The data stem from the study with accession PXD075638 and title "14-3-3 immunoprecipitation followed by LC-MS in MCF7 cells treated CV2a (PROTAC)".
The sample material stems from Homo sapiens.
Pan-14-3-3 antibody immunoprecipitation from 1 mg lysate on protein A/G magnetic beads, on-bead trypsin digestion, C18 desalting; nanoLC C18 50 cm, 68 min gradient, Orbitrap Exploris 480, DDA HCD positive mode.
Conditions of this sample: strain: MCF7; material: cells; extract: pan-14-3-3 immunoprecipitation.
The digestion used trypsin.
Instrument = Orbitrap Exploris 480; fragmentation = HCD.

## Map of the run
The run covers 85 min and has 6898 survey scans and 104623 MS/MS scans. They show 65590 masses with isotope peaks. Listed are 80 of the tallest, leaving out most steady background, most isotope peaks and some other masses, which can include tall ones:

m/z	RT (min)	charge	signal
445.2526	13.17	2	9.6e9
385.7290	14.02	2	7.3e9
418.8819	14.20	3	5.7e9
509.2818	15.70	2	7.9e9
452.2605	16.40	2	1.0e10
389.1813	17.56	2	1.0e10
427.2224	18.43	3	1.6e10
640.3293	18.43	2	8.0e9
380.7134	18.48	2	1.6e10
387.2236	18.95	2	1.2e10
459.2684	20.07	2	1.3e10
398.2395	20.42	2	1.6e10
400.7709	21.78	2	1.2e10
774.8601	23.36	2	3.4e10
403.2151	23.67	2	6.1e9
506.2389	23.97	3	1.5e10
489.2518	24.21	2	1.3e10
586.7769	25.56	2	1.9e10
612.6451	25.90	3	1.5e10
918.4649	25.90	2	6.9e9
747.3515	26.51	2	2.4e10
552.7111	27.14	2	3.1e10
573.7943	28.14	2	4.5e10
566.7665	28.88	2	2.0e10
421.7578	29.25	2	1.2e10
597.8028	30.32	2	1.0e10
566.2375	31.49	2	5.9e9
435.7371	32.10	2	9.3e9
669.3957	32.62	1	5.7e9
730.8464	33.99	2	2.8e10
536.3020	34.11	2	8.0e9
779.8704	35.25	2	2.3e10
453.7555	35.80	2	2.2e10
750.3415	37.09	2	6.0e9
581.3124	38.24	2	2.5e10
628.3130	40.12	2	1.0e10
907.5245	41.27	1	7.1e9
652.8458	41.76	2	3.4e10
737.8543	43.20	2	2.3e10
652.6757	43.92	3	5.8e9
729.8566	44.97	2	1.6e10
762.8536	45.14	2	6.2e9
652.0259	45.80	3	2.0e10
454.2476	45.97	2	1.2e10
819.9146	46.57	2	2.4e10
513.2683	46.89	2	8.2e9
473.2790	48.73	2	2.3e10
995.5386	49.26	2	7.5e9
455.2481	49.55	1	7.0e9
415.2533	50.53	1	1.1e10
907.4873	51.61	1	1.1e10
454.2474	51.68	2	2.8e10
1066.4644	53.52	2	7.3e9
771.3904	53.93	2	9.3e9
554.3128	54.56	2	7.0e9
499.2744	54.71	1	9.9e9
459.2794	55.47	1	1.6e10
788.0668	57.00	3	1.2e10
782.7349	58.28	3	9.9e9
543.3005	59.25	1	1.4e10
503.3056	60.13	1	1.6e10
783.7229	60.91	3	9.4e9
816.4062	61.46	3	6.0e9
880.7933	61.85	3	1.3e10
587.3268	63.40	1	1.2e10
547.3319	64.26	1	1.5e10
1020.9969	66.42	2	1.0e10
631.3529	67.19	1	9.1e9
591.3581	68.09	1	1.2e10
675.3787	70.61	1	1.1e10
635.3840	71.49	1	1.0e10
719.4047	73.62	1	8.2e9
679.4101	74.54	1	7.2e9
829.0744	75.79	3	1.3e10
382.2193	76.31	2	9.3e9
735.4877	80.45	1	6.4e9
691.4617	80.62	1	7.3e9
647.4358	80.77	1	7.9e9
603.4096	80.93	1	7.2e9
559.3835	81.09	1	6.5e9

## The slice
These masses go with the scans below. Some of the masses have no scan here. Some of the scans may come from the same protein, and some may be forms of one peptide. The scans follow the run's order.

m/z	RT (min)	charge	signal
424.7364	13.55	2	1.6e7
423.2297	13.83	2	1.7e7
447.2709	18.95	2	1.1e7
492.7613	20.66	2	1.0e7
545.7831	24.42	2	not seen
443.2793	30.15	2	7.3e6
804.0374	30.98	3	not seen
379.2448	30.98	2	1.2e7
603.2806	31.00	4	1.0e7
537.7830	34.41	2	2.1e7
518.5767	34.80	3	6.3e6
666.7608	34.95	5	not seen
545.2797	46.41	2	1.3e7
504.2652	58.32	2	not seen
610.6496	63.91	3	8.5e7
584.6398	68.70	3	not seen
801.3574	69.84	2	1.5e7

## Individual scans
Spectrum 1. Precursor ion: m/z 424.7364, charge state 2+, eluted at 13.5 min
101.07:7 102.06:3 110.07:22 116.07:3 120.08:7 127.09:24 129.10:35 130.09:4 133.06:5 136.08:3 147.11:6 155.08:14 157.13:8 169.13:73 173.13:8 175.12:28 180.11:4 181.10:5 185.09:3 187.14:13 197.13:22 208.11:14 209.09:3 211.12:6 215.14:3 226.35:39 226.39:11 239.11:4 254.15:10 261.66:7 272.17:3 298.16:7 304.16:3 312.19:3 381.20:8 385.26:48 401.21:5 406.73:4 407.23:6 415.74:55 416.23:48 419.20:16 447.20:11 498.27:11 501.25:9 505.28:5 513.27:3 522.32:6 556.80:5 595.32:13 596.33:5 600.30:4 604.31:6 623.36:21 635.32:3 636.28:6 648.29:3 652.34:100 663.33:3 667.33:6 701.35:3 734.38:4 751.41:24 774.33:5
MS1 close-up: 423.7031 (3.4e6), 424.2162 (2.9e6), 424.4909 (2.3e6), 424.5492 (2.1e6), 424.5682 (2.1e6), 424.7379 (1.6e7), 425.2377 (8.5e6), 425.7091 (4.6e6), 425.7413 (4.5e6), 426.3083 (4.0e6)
Fragment assignments:
y1 +R: 175.12
y2 +E: 304.16
y4 +PP: 498.27
y5 +P: 595.32
y5++: 298.16
y6 +G: 652.34
y7 +V: 751.41
b2 +PV: 197.13
b3 +G: 254.15
y6-NH3: 635.32
y7-NH3: 734.38
a2: 169.13
int. GP-CO: 127.09
int. GP: 155.08
immonium E: 102.06
Assignment: PVGPPPER
Probability: 99%

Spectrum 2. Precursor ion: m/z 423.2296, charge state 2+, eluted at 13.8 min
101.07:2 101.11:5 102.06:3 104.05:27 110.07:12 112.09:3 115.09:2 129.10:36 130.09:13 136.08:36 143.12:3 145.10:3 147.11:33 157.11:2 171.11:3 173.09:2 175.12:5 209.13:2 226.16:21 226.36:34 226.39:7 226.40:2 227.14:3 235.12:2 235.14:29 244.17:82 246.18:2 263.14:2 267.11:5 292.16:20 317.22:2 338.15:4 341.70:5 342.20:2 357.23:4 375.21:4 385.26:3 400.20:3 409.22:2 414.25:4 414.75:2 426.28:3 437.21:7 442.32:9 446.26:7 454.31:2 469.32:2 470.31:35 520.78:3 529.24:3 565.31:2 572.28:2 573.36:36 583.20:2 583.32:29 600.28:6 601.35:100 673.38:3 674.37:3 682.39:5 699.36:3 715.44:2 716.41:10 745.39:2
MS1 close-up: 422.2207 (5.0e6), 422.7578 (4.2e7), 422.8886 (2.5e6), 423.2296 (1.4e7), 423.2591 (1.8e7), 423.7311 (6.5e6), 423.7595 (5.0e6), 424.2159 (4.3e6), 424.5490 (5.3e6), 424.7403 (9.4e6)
Fragment assignments:
y1 +K: 147.11
y2 +V: 246.18
y3 +A: 317.22
y4 +E: 446.26
y5 +H: 583.32
y5++: 292.16
y6 +V: 682.39
y6++: 341.70
b2 +YV: 263.14
b3 +H: 400.20
b4 +E: 529.24
b5 +A: 600.28
b6 +V: 699.36
y1-H2O: 129.10
y1-NH3: 130.09
y5-H2O: 565.31
a2: 235.14
a5: 572.28
int. HEA: 338.15
int. VHEA: 437.21
immonium K: 101.11
immonium E: 102.06
immonium H: 110.07
immonium Y: 136.08
Assignment: YVHEAVK
Probability: 99%

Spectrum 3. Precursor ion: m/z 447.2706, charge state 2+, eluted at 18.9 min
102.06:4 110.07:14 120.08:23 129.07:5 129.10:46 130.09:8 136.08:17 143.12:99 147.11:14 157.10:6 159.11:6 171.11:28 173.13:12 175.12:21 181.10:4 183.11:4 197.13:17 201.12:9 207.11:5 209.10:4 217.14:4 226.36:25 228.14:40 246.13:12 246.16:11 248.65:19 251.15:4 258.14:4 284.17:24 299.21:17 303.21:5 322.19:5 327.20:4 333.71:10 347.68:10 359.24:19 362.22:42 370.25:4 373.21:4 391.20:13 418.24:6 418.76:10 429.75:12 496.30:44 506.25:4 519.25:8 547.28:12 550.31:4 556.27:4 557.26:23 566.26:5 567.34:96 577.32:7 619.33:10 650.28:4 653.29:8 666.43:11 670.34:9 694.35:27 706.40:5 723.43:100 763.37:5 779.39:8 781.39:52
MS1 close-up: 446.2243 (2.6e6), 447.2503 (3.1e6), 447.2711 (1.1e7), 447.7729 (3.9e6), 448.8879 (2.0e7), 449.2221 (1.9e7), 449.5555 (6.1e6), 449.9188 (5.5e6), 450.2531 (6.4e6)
Fragment assignments:
y1 +R: 175.12
y2 +A: 246.16
y3 +L: 359.24
y4 +H: 496.30
y4++: 248.65
y5 +A: 567.34
y5++: 284.17
y6++ +V: 333.71
y7 +G: 723.43
y7++: 362.22
y8++ +L: 418.76
b2 +GL: 171.11
b3 +G: 228.14
b4 +V: 327.20
y5-NH3: 550.31
y7-NH3: 706.40
a2: 143.12
a4: 299.21
int. GV-CO: 129.10
int. GV: 157.10
int. AH: 209.10
int. HL: 251.15
int. AHL: 322.19
immonium H: 110.07
Assignment: GLGVAHLAR
Probability: 99%

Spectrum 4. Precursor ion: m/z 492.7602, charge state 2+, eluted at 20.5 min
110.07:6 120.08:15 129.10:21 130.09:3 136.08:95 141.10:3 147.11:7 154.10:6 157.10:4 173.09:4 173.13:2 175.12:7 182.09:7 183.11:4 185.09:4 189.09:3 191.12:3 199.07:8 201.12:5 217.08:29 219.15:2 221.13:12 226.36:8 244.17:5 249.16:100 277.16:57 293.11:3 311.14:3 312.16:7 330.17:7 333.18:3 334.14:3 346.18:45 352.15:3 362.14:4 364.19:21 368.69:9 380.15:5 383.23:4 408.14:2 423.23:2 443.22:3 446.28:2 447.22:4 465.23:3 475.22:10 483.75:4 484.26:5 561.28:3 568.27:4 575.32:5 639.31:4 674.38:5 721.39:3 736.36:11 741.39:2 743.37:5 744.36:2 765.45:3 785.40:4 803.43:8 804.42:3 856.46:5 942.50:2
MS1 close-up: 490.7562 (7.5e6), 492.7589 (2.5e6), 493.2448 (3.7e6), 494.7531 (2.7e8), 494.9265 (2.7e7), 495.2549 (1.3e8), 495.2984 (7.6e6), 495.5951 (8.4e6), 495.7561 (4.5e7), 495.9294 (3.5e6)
Fragment assignments: no assignments
Assignment: unknown

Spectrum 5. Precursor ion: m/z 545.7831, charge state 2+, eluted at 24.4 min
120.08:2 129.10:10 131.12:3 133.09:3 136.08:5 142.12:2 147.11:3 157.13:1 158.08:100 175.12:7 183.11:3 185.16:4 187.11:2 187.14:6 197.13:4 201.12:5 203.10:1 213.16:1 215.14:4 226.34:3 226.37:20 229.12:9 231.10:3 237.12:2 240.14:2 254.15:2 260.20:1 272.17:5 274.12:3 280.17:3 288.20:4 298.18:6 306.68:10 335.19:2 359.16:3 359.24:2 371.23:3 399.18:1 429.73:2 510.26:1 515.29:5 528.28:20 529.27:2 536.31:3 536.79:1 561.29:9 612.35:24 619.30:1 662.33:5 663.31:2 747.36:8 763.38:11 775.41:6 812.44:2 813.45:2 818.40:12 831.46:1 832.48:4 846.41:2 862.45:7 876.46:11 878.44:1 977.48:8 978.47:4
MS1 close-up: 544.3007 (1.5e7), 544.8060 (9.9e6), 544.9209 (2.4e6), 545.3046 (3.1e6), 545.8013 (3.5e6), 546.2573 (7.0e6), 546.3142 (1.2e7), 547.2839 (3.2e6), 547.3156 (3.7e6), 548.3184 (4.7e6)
Fragment assignments:
y1 +K: 147.11
y3 +ST: 335.19
y5 +PE: 561.29
y6 +T: 662.33
y7 +T: 763.38
y8 +V: 862.45
y9 +D: 977.48
b2 +LD: 229.12
y1-H2O: 129.10
a2: 201.12
Assignment: LDVTTPESTK
Probability: 90%

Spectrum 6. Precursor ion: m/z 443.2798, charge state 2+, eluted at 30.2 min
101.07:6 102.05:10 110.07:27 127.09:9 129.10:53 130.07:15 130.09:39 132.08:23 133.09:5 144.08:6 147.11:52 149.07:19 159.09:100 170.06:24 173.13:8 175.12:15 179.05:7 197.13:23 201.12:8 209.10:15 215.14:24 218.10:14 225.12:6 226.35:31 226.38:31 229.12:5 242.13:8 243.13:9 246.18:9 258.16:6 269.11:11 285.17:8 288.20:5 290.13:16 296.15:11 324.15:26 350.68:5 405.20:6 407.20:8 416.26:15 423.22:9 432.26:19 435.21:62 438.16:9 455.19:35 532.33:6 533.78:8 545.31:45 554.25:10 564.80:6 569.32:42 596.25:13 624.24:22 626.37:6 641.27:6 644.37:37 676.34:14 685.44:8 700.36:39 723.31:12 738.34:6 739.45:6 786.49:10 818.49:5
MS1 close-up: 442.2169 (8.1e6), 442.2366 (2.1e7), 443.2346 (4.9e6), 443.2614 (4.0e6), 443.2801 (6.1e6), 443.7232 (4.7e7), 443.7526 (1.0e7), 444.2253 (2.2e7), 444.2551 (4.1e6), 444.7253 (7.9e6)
Fragment assignments:
y1 +R: 175.12
y2 +L: 288.20
y3 +Q: 416.26
y4 +E: 545.31
y5 +V: 644.37
y5-H2O: 626.37
y6-H2O: 739.45
immonium Q: 101.07
immonium E: 102.05
Assignment: KLVEQLR
Probability: 85%
Lower-ranked matches: none of these (15%)

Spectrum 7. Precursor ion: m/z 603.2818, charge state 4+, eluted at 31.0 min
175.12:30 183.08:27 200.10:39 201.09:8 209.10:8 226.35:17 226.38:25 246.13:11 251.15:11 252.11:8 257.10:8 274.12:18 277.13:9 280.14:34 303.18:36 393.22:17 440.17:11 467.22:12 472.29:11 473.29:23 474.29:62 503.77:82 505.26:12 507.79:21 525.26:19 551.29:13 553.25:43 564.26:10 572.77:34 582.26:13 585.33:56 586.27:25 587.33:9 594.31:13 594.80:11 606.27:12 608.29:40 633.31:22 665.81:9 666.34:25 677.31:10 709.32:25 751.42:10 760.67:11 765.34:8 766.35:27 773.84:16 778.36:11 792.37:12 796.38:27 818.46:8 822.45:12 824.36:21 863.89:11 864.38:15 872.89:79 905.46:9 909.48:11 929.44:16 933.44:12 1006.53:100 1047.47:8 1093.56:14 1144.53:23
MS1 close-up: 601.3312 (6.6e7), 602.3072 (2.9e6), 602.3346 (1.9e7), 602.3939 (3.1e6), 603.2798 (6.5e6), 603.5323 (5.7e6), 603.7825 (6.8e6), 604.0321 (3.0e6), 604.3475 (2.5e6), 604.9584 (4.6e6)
Fragment assignments:
y1 +R: 175.12
y4 +AVC(+57.02): 505.26
y5 +Q: 633.31
y6 +Y: 796.38
y7 +H: 933.44
y7++: 467.22
y8 +N: 1047.47
y9 +P: 1144.53
y9++: 572.77
y10++ +A: 608.29
y11++ +D: 665.81
y12++ +S: 709.32
y13++ +E: 773.84
y14++ +T: 824.36
y15++ +P: 872.89
y15+++: 582.26
y16++ +L: 929.44
y20+++: 766.35
b2 +LC(+57.02): 274.12
b5 +AAH: 553.25
b5++: 277.13
b6 +L: 666.34
y9-NH3++: 564.26
y15-H2O++: 863.89
y15-NH3++: 864.38
a2: 246.13
a5: 525.26
int. AH: 209.10
int. HL: 251.15
int. NH: 252.11
int. AAH: 280.14
int. AAHL: 393.22
int. C(+57.02)AAH: 440.17
Assignment: LC(+57.02)AAHLPTESDAPNHYQAVC(+57.02)R
Probability: 99%
Apparently also in the isolation window: AQPSASLGVGYR/2 at m/z 603.32, with b2 200.10, y5 551.29, y8 822.45, y9 909.48, y10 1006.53

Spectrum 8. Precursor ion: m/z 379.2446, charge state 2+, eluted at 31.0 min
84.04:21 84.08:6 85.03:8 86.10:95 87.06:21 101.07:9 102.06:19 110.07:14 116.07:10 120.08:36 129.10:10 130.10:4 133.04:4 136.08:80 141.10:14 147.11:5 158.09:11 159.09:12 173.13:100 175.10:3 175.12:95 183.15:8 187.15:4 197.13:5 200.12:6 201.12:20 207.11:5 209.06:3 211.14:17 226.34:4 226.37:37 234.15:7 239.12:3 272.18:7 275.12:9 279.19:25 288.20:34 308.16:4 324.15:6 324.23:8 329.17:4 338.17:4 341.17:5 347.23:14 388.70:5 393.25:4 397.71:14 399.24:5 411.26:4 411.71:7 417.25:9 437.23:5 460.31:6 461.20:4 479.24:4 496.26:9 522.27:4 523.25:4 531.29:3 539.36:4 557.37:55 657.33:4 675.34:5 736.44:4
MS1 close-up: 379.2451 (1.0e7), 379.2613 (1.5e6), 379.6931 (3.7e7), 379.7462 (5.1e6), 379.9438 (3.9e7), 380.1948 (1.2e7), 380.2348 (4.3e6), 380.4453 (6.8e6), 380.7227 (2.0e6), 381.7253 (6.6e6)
Fragment assignments:
y1 +K: 147.11
y2 +S: 234.15
y3 +L: 347.23
y4 +L: 460.31
y5 +P: 557.37
y5++: 279.19
b2 +TV: 201.12
b4 +PL: 411.26
y1-H2O: 129.10
y5-H2O: 539.36
b4-H2O: 393.25
a2: 173.13
int. PLL: 324.23
immonium K-NH3: 84.08
immonium L/I: 86.10
Assignment: TVPLLSK
Probability: 98%

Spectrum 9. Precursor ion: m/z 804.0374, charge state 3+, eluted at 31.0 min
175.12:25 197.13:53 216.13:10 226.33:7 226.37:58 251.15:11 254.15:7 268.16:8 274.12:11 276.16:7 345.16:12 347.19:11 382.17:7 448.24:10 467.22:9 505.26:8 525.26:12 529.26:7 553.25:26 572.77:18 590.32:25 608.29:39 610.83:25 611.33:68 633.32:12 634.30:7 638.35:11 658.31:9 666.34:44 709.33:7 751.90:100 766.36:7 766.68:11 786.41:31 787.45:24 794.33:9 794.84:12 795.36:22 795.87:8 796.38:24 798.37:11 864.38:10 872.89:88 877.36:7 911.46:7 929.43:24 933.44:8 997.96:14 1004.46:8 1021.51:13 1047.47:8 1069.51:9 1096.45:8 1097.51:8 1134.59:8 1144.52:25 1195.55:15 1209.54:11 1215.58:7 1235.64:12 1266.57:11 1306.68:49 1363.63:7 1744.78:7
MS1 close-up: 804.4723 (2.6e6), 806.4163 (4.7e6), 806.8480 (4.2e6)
The same neutral mass as scan 7, at another charge and at about the same time. The peaks in common include scan 7's y7, y7++, y8, y9, y9++, y10++, y15++ and y16++.
Fragment assignments:
y1 +R: 175.12
y4 +AVC(+57.02): 505.26
y5 +Q: 633.32
y6 +Y: 796.38
y7 +H: 933.44
y7++: 467.22
y8 +N: 1047.47
y9 +P: 1144.52
y9++: 572.77
y10 +A: 1215.58
y10++: 608.29
y15: 1744.78
y15++: 872.89
y16++ +L: 929.43
y17++ +H: 997.96
b2 +LC(+57.02): 274.12
b3 +A: 345.16
b5 +AH: 553.25
b6 +L: 666.34
b11: 1195.55
b12 +A: 1266.57
b13 +P: 1363.63
y15-NH3++: 864.38
a5: 525.26
a6: 638.35
prec-NH3+++: 798.37
Assignment: LC(+57.02)AAHLPTESDAPNHYQAVC(+57.02)R
Probability: 99%

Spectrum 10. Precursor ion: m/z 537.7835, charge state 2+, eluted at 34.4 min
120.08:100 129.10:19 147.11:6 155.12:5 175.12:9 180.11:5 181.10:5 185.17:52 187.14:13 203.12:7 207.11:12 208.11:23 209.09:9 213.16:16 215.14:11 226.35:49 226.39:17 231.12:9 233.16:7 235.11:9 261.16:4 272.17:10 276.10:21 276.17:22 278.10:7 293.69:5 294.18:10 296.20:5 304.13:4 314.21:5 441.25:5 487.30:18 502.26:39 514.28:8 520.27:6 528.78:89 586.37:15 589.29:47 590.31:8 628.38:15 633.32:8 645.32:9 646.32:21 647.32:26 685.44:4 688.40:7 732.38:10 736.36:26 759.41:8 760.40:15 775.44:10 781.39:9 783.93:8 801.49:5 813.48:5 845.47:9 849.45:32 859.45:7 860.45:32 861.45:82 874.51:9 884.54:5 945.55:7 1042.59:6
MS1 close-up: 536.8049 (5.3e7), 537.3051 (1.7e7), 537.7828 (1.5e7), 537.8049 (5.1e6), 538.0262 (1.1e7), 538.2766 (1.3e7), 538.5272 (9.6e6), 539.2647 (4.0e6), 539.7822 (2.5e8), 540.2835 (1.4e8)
Fragment assignments:
y1 +R: 175.12
y2 +T: 276.17
y4 +PE: 502.26
y5 +S: 589.29
y6 +F: 736.36
y7 +L: 849.45
b2-H2O: 208.11
b2-NH3: 209.09
b7-H2O: 781.39
prec-H2O++: 528.78
immonium F: 120.08
Assignment: QPLFSPETR
Probability: 99%
Apparently also in the isolation window: GGFSSFSQATHSAAGAVVSKPR/4 at m/z 538.03, with y2 272.17, y4 487.30, y5 586.37, y6 685.44, y9 884.54, y11 1042.59

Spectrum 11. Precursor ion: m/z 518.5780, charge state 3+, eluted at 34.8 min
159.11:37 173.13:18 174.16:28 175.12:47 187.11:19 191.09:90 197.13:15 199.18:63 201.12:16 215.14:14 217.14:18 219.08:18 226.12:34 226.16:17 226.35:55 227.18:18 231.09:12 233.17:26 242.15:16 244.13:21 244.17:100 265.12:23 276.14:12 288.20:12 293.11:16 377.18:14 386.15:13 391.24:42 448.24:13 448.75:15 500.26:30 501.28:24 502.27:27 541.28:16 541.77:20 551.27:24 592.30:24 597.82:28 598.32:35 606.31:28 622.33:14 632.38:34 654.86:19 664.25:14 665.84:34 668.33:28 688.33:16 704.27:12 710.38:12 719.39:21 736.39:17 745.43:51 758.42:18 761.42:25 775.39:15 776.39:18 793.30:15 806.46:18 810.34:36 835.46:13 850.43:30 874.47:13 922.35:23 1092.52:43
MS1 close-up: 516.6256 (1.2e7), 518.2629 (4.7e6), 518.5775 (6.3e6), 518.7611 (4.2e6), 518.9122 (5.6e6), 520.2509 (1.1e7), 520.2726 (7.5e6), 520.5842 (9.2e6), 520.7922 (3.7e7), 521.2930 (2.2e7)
Fragment assignments:
y2 +PK: 244.17
y3 +F: 391.24
y5 +LQ: 632.38
y6 +E: 761.42
y9 +SDE: 1092.52
y11++ +DK: 668.33
b2 +SM: 219.08
b6: 664.25
b7 +E: 793.30
b8 +E: 922.35
y2-H2O: 226.16
y4-H2O: 501.28
y4-NH3: 502.27
a2: 191.09
Assignment: SMDKSDEELQFPK
Probability: 99%

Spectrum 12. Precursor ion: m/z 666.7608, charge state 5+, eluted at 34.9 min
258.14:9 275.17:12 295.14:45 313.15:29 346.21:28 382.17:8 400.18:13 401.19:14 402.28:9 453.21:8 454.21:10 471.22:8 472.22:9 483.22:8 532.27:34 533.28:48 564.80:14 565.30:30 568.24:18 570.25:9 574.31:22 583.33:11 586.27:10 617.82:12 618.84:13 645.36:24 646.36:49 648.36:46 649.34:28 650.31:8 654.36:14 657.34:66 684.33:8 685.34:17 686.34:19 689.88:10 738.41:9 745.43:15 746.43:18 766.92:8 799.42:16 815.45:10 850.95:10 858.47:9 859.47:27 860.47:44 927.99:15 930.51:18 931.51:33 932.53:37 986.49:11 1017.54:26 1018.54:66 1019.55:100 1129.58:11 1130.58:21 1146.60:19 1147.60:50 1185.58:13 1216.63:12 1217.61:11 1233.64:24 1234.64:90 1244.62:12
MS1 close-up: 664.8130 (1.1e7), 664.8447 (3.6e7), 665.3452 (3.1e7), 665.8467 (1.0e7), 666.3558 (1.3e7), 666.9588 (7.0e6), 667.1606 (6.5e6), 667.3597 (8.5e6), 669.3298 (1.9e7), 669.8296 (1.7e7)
Fragment assignments:
y7+++: 275.17
y11++: 583.33
y12++ +A: 618.84
y13++ +A: 654.36
y14++ +A: 689.88
y15++ +P: 738.41
y16++ +G: 766.92
y17++ +P: 815.45
b16++: 850.95
b18++ +PG: 927.99
y13-H2O++: 645.36
Assignment: VDVRPLPASPARPC(+57.02)PSPGPAAASSPARPPGLQR
Probability: 90%

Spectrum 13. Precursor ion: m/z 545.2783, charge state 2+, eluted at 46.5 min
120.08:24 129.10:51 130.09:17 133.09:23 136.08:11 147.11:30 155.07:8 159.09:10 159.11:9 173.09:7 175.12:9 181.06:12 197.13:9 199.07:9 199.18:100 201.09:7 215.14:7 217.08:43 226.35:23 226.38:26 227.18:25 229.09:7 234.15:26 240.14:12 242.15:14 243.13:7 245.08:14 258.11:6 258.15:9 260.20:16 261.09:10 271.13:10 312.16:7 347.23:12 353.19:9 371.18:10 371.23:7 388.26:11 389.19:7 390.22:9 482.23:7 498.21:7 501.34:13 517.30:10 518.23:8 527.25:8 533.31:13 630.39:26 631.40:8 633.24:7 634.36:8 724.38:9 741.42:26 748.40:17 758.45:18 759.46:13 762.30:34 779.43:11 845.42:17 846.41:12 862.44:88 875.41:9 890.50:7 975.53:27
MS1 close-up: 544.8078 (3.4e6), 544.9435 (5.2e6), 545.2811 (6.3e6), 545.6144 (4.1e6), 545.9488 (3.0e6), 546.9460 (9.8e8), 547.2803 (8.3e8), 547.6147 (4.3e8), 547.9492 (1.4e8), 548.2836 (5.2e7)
Fragment assignments: no assignments
Assignment: unassigned
Seems to contain ions of: LLNNTWLSK/2 at m/z 544.81, with y1 147.11, b2 227.18, y2 234.15, y3 347.23, y4 533.31, y6 748.40, y7 862.44, y8 975.53

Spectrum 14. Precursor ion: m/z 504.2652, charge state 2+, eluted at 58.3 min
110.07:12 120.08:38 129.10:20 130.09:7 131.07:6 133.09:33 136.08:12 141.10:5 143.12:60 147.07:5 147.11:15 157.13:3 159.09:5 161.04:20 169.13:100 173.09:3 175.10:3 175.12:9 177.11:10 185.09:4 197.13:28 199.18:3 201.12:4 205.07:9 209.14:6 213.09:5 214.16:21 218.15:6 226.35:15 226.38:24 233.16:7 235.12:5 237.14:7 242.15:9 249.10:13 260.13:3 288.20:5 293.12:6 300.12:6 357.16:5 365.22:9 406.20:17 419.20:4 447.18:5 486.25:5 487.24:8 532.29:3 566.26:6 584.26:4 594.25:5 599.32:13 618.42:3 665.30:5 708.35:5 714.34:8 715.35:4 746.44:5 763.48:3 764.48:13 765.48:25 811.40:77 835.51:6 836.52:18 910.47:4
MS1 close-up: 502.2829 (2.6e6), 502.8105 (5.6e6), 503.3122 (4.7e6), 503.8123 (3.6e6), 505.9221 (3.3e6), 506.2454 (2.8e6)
Fragment assignments:
y1 +K: 147.11
y2 +A: 218.15
y3 +F: 365.22
y5 +SF: 599.32
y6 +D: 714.34
y7 +P: 811.40
y7++: 406.20
y8 +V: 910.47
b2 +PV: 197.13
y1-H2O: 129.10
y1-NH3: 130.09
y2-NH3: 201.12
a2: 169.13
int. PD-CO: 185.09
int. PD: 213.09
int. PDS: 300.12
int. PDSF: 447.18
int. PDSFF: 594.25
immonium F: 120.08
Assignment: PVPDSFFAK
Probability: 99%

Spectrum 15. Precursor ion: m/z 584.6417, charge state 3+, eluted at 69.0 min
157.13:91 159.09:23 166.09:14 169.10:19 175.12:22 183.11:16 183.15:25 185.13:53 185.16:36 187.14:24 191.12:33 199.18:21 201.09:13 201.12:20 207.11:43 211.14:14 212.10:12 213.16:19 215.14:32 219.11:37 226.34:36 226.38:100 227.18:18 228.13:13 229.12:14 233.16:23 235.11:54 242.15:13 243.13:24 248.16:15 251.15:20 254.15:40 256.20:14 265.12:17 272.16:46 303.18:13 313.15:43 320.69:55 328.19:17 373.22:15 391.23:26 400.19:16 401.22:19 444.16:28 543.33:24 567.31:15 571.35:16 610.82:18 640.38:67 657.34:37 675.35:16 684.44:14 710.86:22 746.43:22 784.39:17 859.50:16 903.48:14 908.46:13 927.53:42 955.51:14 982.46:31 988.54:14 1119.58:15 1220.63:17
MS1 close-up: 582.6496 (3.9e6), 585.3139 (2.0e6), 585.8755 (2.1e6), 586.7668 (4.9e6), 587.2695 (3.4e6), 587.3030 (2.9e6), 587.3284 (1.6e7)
Fragment assignments:
y2 +TK: 248.16
y6: 746.43
y7 +L: 859.50
y8 +E: 988.54
y9 +M: 1119.58
y10 +T: 1220.63
y10++: 610.82
y11++ +E: 675.35
y12++ +A: 710.86
y13++ +F: 784.39
b2 +AL: 185.13
a2: 157.13
Assignment: ALFAETMELHTFLTK
Probability: 99%

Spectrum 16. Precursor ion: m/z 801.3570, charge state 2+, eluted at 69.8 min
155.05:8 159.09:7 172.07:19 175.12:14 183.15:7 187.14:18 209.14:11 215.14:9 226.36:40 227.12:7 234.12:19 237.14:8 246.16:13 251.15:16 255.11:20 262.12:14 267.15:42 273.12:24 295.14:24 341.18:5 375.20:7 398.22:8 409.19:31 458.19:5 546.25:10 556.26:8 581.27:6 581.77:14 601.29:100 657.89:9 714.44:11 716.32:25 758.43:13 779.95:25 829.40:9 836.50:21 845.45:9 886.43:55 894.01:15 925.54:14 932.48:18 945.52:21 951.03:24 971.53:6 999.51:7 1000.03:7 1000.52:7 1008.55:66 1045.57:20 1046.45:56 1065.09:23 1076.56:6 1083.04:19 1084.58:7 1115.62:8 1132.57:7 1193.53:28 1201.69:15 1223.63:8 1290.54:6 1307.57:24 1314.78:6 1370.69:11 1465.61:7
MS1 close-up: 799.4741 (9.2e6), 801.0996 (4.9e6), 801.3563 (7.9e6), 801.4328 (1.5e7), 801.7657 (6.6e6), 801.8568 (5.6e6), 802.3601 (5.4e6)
Fragment assignments:
y1 +R: 175.12
y2 +A: 246.16
y3 +E: 375.20
y5 +PE: 601.29
y6 +D: 716.32
y7 +L: 829.40
y8 +G: 886.43
y9 +C(+57.02): 1046.45
y10 +F: 1193.53
y11 +N: 1307.57
b2 +FF: 295.14
b3 +N: 409.19
b4 +F: 556.26
y11-NH3: 1290.54
a2: 267.15
Assignment: FFNFC(+57.02)GLDPEEAR
Probability: 99%

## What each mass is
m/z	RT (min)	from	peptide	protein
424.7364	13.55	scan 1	PVGPPPER	AIF1L
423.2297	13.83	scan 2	YVHEAVK	PLEC
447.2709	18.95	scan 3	GLGVAHLAR	FAM110A
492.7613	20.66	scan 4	unassigned	-
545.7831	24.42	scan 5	LDVTTPESTK	a variant or close relative of SPIRE1
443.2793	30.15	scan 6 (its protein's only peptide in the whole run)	KLVEQLR	GNG7 (rests on one peptide)
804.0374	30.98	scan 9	LC(+57.02)AAHLPTESDAPNHYQAVC(+57.02)R	SPIRE1
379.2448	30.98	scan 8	TVPLLSK	RACGAP1
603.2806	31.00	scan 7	LC(+57.02)AAHLPTESDAPNHYQAVC(+57.02)R	SPIRE1
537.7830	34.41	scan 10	QPLFSPETR	FAM110A
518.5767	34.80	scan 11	SMDKSDEELQFPK	SPIRE1
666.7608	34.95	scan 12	VDVRPLPASPARPC(+57.02)PSPGPAAASSPARPPGLQR	FAM110A
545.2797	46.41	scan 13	unassigned	-
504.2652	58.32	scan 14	PVPDSFFAK	PRPF6
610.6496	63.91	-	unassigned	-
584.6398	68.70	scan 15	ALFAETMELHTFLTK	SPIRE1
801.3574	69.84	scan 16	FFNFC(+57.02)GLDPEEAR	FAM110A

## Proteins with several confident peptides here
- Scans 3, 10, 12 and 16: 4 peptides of Protein FAM110A (FAM110A, Q9BQ89). These scans cover residues 74-82, 154-186 and 205-226 of its 295 residues.
- Scans 5, 7, 9, 11 and 15: 4 peptides of Protein spire homolog 1 (SPIRE1, Q08AE8) or of its close relatives.